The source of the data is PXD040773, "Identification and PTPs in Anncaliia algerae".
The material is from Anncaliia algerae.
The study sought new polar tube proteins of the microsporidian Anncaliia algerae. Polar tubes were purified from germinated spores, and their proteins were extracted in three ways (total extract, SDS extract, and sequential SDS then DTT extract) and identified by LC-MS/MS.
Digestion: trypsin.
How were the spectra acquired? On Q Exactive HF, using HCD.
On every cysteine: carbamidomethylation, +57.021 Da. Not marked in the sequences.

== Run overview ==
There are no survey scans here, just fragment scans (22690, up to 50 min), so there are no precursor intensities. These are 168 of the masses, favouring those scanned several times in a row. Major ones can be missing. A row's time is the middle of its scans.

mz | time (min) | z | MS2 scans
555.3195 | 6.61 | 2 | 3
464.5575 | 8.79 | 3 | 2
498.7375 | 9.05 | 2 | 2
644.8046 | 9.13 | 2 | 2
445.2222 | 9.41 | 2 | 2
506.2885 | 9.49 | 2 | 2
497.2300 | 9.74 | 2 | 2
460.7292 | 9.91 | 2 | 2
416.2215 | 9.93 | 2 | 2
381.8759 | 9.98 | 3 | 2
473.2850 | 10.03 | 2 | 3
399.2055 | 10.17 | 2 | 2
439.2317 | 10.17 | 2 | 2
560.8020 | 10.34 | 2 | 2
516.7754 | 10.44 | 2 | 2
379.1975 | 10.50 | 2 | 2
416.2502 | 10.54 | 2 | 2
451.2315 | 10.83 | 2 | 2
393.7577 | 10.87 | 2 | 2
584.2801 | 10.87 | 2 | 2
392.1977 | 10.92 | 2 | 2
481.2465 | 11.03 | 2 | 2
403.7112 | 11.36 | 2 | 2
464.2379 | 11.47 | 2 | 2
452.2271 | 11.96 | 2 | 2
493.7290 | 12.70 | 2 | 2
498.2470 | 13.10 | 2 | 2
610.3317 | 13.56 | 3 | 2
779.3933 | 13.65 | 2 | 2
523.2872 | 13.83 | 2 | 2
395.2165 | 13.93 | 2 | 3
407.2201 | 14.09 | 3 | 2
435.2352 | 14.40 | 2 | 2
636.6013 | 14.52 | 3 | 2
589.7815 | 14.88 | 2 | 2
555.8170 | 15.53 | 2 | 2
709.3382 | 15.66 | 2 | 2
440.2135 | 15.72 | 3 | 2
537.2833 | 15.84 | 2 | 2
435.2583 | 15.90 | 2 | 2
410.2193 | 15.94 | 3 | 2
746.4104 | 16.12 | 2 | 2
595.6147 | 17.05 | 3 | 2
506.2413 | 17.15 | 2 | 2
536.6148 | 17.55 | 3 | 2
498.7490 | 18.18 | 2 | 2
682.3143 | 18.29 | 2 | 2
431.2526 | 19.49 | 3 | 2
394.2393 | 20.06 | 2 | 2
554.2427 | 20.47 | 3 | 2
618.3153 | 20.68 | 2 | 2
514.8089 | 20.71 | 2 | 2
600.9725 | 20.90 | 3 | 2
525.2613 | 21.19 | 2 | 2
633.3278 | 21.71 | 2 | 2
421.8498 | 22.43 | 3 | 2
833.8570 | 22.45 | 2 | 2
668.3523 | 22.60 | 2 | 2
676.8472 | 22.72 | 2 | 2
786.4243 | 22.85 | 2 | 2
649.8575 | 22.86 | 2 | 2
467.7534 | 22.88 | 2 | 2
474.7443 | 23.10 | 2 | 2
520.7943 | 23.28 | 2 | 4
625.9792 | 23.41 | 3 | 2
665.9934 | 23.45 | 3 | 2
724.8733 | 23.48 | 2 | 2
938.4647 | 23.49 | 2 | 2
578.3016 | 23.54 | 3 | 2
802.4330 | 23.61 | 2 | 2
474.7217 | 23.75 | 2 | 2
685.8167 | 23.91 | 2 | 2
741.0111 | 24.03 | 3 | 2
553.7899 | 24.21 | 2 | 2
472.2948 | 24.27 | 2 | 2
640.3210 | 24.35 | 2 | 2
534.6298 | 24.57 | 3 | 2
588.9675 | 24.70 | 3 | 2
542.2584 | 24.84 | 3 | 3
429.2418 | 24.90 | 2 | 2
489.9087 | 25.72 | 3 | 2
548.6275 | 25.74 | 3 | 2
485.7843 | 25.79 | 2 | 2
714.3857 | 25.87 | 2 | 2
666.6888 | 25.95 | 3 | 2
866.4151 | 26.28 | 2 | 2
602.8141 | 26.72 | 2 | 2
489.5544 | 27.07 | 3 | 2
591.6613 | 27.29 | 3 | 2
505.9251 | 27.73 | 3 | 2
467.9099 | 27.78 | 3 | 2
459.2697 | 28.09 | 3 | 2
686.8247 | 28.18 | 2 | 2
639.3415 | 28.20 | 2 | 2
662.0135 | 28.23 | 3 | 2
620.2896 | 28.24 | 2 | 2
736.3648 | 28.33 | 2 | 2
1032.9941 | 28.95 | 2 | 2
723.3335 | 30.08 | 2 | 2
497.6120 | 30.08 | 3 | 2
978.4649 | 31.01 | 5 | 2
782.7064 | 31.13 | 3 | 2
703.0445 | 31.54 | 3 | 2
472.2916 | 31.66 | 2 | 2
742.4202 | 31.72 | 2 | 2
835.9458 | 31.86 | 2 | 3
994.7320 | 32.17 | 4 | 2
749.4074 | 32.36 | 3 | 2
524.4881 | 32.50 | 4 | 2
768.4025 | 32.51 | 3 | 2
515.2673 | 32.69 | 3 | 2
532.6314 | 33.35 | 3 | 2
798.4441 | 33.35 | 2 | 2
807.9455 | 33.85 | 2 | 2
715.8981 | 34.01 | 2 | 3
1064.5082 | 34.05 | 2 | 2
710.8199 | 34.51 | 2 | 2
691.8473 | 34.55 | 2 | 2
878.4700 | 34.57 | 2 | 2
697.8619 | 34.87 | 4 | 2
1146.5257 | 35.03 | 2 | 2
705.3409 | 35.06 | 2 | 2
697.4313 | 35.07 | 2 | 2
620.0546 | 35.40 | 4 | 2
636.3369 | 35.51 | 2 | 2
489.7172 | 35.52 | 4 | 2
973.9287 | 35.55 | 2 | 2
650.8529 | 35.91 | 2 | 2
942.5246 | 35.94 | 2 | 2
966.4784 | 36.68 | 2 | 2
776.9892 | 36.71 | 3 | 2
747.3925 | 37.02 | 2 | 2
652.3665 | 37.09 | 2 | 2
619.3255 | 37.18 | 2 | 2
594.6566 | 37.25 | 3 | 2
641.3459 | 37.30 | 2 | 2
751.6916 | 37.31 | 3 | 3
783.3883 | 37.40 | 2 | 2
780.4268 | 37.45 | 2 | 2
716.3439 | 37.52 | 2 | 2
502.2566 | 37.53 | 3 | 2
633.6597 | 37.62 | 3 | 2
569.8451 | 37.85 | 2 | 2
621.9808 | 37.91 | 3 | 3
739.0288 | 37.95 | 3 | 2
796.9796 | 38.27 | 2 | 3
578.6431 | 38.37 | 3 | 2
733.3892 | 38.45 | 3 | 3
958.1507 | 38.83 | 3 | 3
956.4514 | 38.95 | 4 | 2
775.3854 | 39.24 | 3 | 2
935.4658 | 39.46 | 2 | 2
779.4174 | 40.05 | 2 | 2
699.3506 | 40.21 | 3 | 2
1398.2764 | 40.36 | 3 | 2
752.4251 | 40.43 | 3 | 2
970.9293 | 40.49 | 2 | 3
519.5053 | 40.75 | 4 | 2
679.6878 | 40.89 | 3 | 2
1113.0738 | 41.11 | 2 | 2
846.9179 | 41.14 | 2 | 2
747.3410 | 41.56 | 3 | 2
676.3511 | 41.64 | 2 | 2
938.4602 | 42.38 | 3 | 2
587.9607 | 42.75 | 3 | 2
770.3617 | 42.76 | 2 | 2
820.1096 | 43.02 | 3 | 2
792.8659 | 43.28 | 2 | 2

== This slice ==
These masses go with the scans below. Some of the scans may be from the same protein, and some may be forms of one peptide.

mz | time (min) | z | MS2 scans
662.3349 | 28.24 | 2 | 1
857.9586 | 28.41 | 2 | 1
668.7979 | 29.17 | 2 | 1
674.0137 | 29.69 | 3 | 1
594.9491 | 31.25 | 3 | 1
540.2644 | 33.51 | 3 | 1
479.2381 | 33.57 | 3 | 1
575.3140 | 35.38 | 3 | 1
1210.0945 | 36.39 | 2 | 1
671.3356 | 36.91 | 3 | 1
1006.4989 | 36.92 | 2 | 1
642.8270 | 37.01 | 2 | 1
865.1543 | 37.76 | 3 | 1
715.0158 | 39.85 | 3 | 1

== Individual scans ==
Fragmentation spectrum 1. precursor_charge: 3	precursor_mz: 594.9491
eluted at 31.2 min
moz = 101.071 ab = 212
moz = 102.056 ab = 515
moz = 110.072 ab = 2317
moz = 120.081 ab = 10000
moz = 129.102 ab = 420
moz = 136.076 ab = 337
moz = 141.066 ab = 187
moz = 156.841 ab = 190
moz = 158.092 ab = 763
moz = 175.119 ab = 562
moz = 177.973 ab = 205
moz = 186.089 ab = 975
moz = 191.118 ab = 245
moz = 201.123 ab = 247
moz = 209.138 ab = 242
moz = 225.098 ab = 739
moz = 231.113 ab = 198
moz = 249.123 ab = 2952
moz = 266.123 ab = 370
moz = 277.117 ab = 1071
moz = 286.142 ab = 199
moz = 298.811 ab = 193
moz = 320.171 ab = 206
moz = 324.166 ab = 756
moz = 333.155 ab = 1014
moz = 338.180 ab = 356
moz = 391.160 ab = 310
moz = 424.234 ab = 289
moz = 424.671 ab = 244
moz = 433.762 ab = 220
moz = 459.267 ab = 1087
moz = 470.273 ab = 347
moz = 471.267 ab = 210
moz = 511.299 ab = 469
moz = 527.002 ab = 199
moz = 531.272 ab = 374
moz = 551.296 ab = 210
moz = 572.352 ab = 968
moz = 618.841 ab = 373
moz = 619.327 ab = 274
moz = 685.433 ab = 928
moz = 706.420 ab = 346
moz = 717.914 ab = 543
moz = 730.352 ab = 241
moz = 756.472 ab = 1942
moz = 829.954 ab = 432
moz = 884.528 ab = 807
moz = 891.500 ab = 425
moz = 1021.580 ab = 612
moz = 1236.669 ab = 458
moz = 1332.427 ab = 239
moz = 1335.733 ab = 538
Leading candidate: no confident match

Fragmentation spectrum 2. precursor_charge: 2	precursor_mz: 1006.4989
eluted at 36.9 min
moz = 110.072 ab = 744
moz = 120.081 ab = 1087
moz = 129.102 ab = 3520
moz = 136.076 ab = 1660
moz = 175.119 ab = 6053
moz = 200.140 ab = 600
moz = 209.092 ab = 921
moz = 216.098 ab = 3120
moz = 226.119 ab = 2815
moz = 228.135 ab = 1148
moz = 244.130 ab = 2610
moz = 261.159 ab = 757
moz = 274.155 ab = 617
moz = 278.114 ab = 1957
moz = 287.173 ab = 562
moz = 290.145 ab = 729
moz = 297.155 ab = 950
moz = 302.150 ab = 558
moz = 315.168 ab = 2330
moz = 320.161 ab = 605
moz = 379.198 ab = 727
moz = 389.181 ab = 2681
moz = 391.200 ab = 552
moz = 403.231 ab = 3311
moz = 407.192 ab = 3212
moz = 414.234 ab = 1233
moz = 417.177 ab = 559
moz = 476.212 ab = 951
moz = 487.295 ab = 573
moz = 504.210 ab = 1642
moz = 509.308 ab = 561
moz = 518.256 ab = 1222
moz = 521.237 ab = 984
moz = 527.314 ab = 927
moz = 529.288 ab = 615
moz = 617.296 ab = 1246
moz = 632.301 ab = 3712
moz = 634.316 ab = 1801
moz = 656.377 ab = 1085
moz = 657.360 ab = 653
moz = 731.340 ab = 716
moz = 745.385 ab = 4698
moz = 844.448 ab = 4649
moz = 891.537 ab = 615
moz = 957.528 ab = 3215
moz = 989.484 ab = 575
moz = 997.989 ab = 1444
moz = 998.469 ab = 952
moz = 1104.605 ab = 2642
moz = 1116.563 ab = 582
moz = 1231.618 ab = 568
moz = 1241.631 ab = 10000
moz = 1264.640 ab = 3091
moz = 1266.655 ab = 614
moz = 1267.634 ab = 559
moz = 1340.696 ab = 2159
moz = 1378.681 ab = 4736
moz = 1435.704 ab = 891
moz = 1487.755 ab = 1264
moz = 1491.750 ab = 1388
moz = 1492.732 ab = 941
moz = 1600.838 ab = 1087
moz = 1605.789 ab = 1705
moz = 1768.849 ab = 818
Leading candidate: DKYNLNCFLVINDLDR
Assignment confidence: firm
Source protein: Uncharacterized protein (H312_00414, A0A059F4X4)
Assigned peaks: y1 = 175.119 | y2 = 290.145 | y3 = 403.231 | y4 = 518.256 | y5 = 632.301 | y6 = 745.385 | y7 = 844.448 | y8 = 957.528 | y9 = 1104.605 | y10 = 1264.640 | y11 = 1378.681 | y12 = 1491.750 | y13 = 1605.789 | y14 = 1768.849 | b2 = 244.130 | b3 = 407.192 | b4 = 521.237 | b5 = 634.316 | b10 = 1267.634 | b2-H2O = 226.119 | b3-H2O = 389.181 | b4-NH3 = 504.210 | b5-NH3 = 617.296 | b6-NH3 = 731.340 | a3 = 379.198 | prec-NH3++ = 997.989 | int(NL-CO) = 200.140 | int(NL) = 228.135 | int(FL) = 261.159 | int(YN) = 278.114 | int(YNL) = 391.200 | imm. F = 120.081 | imm. Y = 136.076

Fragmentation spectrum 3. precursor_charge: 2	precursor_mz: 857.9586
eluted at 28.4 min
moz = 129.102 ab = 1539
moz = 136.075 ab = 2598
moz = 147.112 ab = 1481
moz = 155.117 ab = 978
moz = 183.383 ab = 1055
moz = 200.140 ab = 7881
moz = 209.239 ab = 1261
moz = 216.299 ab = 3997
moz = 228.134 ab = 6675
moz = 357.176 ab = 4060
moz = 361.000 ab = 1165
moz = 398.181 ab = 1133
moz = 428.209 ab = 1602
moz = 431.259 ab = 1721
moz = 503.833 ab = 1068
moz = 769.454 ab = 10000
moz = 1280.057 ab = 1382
Leading candidate: NIEAYQNIPQINGLK
Assignment confidence: good
Source protein: Uncharacterized protein (H312_00414, A0A059F4X4)
Assigned peaks: y1 = 147.112 | y4 = 431.259 | y7 = 769.454 | b2 = 228.134 | b3 = 357.176 | b4 = 428.209 | y1-H2O = 129.102 | a2 = 200.140 | imm. Y = 136.075

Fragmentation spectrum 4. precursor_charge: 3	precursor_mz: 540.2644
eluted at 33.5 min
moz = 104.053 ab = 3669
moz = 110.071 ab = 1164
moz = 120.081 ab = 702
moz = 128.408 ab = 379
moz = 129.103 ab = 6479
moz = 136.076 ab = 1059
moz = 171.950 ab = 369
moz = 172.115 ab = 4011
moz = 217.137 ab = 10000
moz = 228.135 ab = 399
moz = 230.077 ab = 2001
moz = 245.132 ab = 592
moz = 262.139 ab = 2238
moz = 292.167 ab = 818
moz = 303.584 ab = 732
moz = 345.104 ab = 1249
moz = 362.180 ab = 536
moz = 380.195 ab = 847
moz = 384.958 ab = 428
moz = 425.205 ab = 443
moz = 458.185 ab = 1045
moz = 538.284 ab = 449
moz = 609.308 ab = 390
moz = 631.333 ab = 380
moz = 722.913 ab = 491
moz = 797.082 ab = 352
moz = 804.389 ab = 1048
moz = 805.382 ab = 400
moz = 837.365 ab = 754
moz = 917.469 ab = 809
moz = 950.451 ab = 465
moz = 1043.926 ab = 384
Leading candidate: MINDDIIHELYKD
Assignment confidence: firm
Source protein: Uncharacterized protein (H312_00414, A0A059F4X4)
Assigned peaks: y2 = 262.139 | y3 = 425.205 | y4 = 538.284 | y6 = 804.389 | y7 = 917.469 | b2 = 245.132 | a2 = 217.137 | int(IN) = 228.135 | int(ND) = 230.077 | int(YK) = 292.167 | int(NDD) = 345.104 | int(IHE-H2O) = 362.180 | int(IHE) = 380.195 | int(INDD) = 458.185 | imm. M = 104.053 | imm. H = 110.071 | imm. Y = 136.076

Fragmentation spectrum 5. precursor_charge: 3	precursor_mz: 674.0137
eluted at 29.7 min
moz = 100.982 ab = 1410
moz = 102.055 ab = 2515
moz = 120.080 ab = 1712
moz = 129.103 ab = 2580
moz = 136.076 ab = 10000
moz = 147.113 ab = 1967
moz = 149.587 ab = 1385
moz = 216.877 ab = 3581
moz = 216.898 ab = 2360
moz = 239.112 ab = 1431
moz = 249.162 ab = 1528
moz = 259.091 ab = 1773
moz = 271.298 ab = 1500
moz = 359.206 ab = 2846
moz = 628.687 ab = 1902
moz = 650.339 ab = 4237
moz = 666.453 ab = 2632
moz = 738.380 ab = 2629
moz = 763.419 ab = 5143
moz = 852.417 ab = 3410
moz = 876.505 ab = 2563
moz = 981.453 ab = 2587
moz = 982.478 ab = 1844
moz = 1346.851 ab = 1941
Leading candidate: HTSIIGENEYLISDLSTK
Assignment confidence: good
Source protein: Uncharacterized protein (H312_03015, A0A059EXZ4)
Assigned peaks: y1 = 147.113 | y6 = 650.339 | y7 = 763.419 | y8 = 876.505 | b2 = 239.112 | b7 = 738.380 | b8 = 852.417 | b9 = 981.453 | y1-H2O = 129.103 | imm. E = 102.055 | imm. Y = 136.076

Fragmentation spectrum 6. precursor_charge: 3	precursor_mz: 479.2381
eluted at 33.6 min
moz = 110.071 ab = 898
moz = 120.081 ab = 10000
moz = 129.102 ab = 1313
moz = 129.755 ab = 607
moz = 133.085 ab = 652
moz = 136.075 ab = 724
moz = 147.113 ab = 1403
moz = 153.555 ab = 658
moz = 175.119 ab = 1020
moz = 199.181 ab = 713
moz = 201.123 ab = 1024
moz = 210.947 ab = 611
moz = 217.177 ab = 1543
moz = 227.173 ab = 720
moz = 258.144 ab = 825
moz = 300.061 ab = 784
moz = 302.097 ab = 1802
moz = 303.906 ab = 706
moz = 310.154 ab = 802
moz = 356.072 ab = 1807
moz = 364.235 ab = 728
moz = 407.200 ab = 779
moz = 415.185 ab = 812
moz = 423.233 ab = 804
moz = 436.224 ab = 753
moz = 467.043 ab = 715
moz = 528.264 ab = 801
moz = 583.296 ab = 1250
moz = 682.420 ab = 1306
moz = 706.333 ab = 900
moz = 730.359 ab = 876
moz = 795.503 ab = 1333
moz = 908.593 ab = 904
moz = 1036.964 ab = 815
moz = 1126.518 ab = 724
Leading candidate: KEDSVFFFNFR
Assignment confidence: firm
Source protein: phosphoglycerate mutase (2,3-diphosphoglycerate-independent) (H312_02778, A0A059EYN2)
Assigned peaks: y1 = 175.119 | y3 = 436.224 | y4 = 583.296 | y5 = 730.359 | b2 = 258.144 | b6 = 706.333 | imm. F = 120.081

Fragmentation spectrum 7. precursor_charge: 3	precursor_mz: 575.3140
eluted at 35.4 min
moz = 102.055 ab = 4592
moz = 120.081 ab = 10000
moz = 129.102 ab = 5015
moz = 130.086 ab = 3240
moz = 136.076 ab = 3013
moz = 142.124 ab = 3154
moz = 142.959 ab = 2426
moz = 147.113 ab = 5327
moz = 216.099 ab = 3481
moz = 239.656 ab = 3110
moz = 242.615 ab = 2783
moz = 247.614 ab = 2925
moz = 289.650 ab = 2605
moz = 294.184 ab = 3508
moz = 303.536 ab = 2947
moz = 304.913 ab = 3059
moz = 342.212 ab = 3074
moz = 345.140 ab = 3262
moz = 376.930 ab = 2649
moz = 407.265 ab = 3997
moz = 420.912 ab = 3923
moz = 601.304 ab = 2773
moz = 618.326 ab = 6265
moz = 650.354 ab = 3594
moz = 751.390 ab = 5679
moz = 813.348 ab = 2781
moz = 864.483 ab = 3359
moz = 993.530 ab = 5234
Leading candidate: NKVEFIELTNELFK
Assignment confidence: firm
Source protein: Uncharacterized protein (H312_00414, A0A059F4X4)
Assigned peaks: y1 = 147.113 | y2 = 294.184 | y3 = 407.265 | y5 = 650.354 | y6 = 751.390 | y7 = 864.483 | y8 = 993.530 | b3 = 342.212 | b5 = 618.326 | y1-H2O = 129.102 | y1-NH3 = 130.086 | b5-NH3 = 601.304 | int(TN) = 216.099 | int(TNE) = 345.140 | imm. E = 102.055 | imm. F = 120.081

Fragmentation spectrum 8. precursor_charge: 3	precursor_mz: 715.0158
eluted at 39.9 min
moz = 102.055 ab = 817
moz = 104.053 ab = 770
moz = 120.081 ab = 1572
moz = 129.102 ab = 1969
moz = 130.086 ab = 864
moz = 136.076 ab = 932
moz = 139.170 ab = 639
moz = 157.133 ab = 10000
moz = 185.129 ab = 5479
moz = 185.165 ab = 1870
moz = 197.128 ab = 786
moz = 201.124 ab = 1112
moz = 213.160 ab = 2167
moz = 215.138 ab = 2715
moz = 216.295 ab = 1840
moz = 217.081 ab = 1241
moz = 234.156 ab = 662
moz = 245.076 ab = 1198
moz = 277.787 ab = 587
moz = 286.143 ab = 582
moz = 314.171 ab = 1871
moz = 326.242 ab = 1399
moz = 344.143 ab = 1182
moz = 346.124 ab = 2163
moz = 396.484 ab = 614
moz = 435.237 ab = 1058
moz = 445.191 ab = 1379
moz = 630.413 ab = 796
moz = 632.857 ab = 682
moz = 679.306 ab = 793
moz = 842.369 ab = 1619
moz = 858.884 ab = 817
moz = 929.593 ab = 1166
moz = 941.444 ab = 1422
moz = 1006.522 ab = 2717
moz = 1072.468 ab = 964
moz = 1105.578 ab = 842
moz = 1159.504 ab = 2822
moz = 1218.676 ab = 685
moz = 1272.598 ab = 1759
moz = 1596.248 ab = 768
Leading candidate: ALEITDEVLSMVYDECKK
Assignment confidence: firm
Source protein: phosphoglycerate mutase (2,3-diphosphoglycerate-independent) (H312_02778, A0A059EYN2)
Assigned peaks: y3 = 435.237 | y5 = 679.306 | y6 = 842.369 | y7 = 941.444 | y8 = 1072.468 | y9 = 1159.504 | y10 = 1272.598 | y14++ = 858.884 | b2 = 185.129 | b3 = 314.171 | y1-H2O = 129.102 | y1-NH3 = 130.086 | a2 = 157.133 | int(VL-CO) = 185.165 | int(IT-H2O) = 197.128 | int(LS) = 201.124 | int(VL) = 213.160 | int(IT) = 215.138 | int(TD) = 217.081 | int(DE) = 245.076 | int(DEV) = 344.143 | int(TDE) = 346.124 | int(TDEV) = 445.191 | imm. E = 102.055 | imm. M = 104.053 | imm. Y = 136.076

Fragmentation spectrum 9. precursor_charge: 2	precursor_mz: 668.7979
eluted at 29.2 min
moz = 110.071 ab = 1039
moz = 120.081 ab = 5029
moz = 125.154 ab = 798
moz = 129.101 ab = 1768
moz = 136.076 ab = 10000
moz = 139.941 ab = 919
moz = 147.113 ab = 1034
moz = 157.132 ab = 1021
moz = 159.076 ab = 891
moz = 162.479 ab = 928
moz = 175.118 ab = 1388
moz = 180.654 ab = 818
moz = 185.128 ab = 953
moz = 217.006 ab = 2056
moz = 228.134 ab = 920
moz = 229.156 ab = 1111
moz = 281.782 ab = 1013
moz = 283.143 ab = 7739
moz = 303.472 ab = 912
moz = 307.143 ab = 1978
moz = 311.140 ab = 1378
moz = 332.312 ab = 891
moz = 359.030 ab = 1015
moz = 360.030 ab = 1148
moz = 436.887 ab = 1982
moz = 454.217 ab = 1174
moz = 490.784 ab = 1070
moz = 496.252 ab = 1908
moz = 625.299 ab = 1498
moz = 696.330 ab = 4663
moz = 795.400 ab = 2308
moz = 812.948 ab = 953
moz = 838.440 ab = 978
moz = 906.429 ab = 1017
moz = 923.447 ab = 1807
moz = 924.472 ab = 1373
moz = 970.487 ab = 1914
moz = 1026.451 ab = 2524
Leading candidate: YFTDIENFCK
Assignment confidence: fair
Source protein: phosphoglycerate mutase (2,3-diphosphoglycerate-independent) (H312_02778, A0A059EYN2), if the peptide is right
Assigned peaks: y1 = 147.113 | y2 = 307.143 | y3 = 454.217 | y8 = 1026.451 | b2 = 311.140 | y1-H2O = 129.101 | a2 = 283.143 | imm. F = 120.081 | imm. Y = 136.076

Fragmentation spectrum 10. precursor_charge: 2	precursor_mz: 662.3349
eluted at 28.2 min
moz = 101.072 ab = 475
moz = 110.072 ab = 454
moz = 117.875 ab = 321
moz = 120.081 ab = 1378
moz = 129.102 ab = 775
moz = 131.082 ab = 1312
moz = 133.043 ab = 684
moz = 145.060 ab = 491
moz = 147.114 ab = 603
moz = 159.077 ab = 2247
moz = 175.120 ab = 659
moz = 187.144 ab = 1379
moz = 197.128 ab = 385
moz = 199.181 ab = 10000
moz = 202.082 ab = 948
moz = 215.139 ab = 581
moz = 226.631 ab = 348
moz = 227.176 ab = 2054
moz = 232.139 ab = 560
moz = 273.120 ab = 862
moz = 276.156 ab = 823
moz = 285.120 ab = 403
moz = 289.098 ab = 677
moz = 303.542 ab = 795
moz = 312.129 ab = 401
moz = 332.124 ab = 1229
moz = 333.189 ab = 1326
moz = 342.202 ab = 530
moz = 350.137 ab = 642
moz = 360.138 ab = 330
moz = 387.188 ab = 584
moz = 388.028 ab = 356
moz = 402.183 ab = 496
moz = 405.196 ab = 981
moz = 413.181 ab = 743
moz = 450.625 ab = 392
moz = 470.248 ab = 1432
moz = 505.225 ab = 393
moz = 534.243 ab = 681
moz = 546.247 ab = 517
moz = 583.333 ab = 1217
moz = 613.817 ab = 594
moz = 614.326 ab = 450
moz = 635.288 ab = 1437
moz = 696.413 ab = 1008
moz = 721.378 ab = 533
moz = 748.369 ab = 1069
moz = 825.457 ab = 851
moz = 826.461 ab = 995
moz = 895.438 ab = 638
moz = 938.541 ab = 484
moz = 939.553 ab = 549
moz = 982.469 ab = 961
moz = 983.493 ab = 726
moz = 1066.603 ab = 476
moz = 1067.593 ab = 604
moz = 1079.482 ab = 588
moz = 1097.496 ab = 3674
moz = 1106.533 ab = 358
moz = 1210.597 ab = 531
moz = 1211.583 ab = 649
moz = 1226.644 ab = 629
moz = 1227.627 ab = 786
Leading candidate: IIDSFLTEEEK
Assignment confidence: firm
Source protein: Ribosomal protein L34e (H312_02183, A0A059EZS2)
Assigned peaks: y1 = 147.114 | y2 = 276.156 | y3 = 405.196 | y4 = 534.243 | y5 = 635.288 | y6 = 748.369 | y7 = 895.438 | y8 = 982.469 | y9 = 1097.496 | y10 = 1210.597 | b2 = 227.176 | b3 = 342.202 | y1-H2O = 129.102 | y3-H2O = 387.188 | y9-H2O = 1079.482 | a2 = 199.181 | int(LT-CO) = 187.144 | int(LT-H2O) = 197.128 | int(LT) = 215.139 | int(DSF-H2O) = 332.124 | int(DSF) = 350.137 | int(TEE) = 360.138 | imm. F = 120.081
Probably mixed in: TGSGGAITICQLELLHTGR, 3+, precursor 662.01. Ions: b2 = 159.077 | y1 = 175.120 | y2 = 232.139 | y3 = 333.189 | y4 = 470.248 | y5 = 583.333 | y6 = 696.413 | y7 = 825.457 | y8 = 938.541 | y9 = 1066.603

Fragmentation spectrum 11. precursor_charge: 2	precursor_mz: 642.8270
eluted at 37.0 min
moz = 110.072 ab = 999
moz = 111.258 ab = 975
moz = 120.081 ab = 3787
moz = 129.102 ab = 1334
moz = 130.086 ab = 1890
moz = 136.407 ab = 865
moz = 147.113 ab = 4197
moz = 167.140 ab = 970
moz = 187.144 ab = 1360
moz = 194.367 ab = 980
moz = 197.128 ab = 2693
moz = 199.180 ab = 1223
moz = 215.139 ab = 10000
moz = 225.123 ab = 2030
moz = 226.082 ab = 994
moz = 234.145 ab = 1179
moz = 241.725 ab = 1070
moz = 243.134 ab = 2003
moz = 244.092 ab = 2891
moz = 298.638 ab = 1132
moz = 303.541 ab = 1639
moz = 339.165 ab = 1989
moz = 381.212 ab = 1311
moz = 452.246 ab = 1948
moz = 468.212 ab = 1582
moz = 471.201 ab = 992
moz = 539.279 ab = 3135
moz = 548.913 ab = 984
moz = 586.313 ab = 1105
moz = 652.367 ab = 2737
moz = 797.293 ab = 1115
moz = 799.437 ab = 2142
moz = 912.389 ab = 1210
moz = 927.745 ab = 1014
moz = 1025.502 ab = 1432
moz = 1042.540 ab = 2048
Leading candidate: ELNEFLSAFSK
Assignment confidence: firm
Source protein: V-type proton ATPase subunit C (H312_02436, A0A059EYQ4)
Assigned peaks: y1 = 147.113 | y2 = 234.145 | y3 = 381.212 | y4 = 452.246 | y5 = 539.279 | y6 = 652.367 | y7 = 799.437 | b2 = 243.134 | y1-H2O = 129.102 | y1-NH3 = 130.086 | y9-NH3 = 1025.502 | b2-H2O = 225.123 | b3-H2O = 339.165 | b4-H2O = 468.212 | a2 = 215.139 | int(NE-H2O) = 226.082 | int(NE) = 244.092 | imm. F = 120.081

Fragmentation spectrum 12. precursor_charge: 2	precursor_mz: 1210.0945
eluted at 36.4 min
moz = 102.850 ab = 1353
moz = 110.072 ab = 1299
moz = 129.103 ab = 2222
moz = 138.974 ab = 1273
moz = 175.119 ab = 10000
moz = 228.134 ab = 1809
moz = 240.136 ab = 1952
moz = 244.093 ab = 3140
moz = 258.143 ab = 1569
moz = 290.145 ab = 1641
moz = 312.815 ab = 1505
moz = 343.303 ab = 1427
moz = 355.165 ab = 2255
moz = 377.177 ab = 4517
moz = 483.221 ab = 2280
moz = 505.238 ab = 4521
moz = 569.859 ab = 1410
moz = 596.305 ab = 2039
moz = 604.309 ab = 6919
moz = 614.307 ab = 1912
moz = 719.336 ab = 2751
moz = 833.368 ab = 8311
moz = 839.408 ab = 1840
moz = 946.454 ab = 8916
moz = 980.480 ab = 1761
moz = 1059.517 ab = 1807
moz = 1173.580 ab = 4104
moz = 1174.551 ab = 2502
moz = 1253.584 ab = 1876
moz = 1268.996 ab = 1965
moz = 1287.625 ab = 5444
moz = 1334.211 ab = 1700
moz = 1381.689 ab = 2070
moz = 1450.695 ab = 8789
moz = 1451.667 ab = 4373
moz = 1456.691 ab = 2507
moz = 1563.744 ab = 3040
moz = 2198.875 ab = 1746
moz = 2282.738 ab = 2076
Leading candidate: EKDQLNQLYNNIINDVQSDR
Assignment confidence: firm
Source protein: Uncharacterized protein (H312_03015, A0A059EXZ4)
Assigned peaks: y1 = 175.119 | y2 = 290.145 | y3 = 377.177 | y4 = 505.238 | y5 = 604.309 | y6 = 719.336 | y7 = 833.368 | y8 = 946.454 | y10 = 1173.580 | y11 = 1287.625 | y12 = 1450.695 | b2 = 258.143 | b5 = 614.307 | b2-H2O = 240.136 | b3-H2O = 355.165 | b4-H2O = 483.221 | b5-H2O = 596.305 | b12-NH3 = 1456.691 | int(LN) = 228.134 | int(DQ) = 244.093

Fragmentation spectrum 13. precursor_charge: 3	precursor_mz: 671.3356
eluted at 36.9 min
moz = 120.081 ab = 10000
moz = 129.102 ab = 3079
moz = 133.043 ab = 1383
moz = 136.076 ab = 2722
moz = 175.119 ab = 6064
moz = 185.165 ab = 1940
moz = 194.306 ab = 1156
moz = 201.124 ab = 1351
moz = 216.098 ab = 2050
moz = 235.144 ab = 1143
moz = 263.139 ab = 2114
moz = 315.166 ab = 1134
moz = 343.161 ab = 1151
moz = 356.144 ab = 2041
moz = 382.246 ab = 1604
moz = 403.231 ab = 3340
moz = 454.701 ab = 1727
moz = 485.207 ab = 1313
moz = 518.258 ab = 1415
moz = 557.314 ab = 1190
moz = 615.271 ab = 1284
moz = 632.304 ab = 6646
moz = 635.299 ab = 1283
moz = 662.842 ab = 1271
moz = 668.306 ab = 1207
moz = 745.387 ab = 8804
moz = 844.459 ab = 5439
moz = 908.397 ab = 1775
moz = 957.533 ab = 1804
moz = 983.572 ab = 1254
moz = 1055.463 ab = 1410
Same neutral mass as scan 2, in a different charge state and at about the same time. The peaks in common include scan 2's y1, y3, y4, y5, y6, y7 and y8.
Leading candidate: DKYNLNCFLVINDLDR
Assignment confidence: firm
Source protein: Uncharacterized protein (H312_00414, A0A059F4X4)
Assigned peaks: y1 = 175.119 | y3 = 403.231 | y4 = 518.258 | y5 = 632.304 | y6 = 745.387 | y7 = 844.459 | y8 = 957.533 | b7 = 908.397 | b7++ = 454.701 | b8 = 1055.463 | y5-NH3 = 615.271 | int(IND) = 343.161 | imm. F = 120.081 | imm. C(cam) = 133.043 | imm. Y = 136.076

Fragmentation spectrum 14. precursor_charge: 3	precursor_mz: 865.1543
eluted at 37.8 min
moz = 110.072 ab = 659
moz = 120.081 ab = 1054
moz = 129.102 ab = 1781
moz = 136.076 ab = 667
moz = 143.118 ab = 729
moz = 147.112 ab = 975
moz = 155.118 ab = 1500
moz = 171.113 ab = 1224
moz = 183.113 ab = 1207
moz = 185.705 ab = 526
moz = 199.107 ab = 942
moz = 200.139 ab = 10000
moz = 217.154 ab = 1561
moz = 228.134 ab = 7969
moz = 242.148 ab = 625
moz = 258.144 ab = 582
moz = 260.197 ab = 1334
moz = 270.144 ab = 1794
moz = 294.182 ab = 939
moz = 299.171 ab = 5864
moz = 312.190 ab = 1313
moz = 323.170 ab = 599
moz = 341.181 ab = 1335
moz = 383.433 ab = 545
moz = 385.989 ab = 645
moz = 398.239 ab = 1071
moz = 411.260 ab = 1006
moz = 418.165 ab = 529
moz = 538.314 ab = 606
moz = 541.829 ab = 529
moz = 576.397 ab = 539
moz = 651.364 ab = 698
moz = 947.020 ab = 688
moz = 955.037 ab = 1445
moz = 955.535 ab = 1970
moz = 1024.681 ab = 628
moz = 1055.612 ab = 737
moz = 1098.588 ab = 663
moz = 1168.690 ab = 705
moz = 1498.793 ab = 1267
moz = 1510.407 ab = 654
Leading candidate: NIAVSTVPTLVSNELIYKDYIIK
Assignment confidence: good
Source protein: Signal recognition particle receptor subunit beta (H312_00247, A0A059F5F9)
Assigned peaks: y1 = 147.112 | y2 = 260.197 | y5 = 651.364 | y8 = 1055.612 | y9 = 1168.690 | y16++ = 955.037 | b2 = 228.134 | b3 = 299.171 | b4 = 398.239 | y1-H2O = 129.102 | a2 = 200.139 | int(AV-CO) = 143.118 | int(AV) = 171.113 | int(PT) = 199.107 | int(AVS) = 258.144 | int(PTL-H2O) = 294.182 | int(PTL) = 312.190 | int(VPTL) = 411.260 | imm. Y = 136.076 | y16++ isotope = 955.535

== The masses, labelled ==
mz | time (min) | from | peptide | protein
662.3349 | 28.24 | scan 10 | IIDSFLTEEEK | Ribosomal protein L34e (A0A059EZS2)
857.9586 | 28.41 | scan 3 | NIEAYQNIPQINGLK | Uncharacterized protein (A0A059F4X4)
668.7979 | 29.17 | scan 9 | YFTDIENFCK (uncertain) | phosphoglycerate mutase (2,3-diphosphoglycerate-independent) (A0A059EYN2), if the peptide is right
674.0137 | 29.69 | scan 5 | HTSIIGENEYLISDLSTK | Uncharacterized protein (A0A059EXZ4)
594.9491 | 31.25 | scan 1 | unlabelled | -
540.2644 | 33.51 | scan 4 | MINDDIIHELYKD | Uncharacterized protein (A0A059F4X4)
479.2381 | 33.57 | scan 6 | KEDSVFFFNFR | phosphoglycerate mutase (2,3-diphosphoglycerate-independent) (A0A059EYN2)
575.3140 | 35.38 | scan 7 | NKVEFIELTNELFK | Uncharacterized protein (A0A059F4X4)
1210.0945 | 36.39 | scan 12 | EKDQLNQLYNNIINDVQSDR | Uncharacterized protein (A0A059EXZ4)
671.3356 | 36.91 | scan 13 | DKYNLNCFLVINDLDR | Uncharacterized protein (A0A059F4X4)
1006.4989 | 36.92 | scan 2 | DKYNLNCFLVINDLDR | Uncharacterized protein (A0A059F4X4)
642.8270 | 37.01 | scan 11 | ELNEFLSAFSK | V-type proton ATPase subunit C (A0A059EYQ4)
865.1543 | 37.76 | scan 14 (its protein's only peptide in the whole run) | NIAVSTVPTLVSNELIYKDYIIK | Signal recognition particle receptor subunit beta (A0A059F5F9) (rests on one peptide)
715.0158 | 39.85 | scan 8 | ALEITDEVLSMVYDECKK | phosphoglycerate mutase (2,3-diphosphoglycerate-independent) (A0A059EYN2)

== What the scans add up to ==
- Scans 2, 3, 4, 7 and 13: 4 peptides of Uncharacterized protein (H312_00414, A0A059F4X4). These scans cover residues 42-56, 119-132, 179-194 and 199-211 of its 211 residues.
- Scans 5 and 12: 2 peptides of Uncharacterized protein (H312_03015, A0A059EXZ4). These scans cover residues 1-18 and 335-354 of its 387 residues.
- Scans 6 and 8: 2 peptides of phosphoglycerate mutase (2,3-diphosphoglycerate-independent) (H312_02778, A0A059EYN2). These scans cover residues 226-236 and 377-394 of its 478 residues. Scan 9 may belong here too.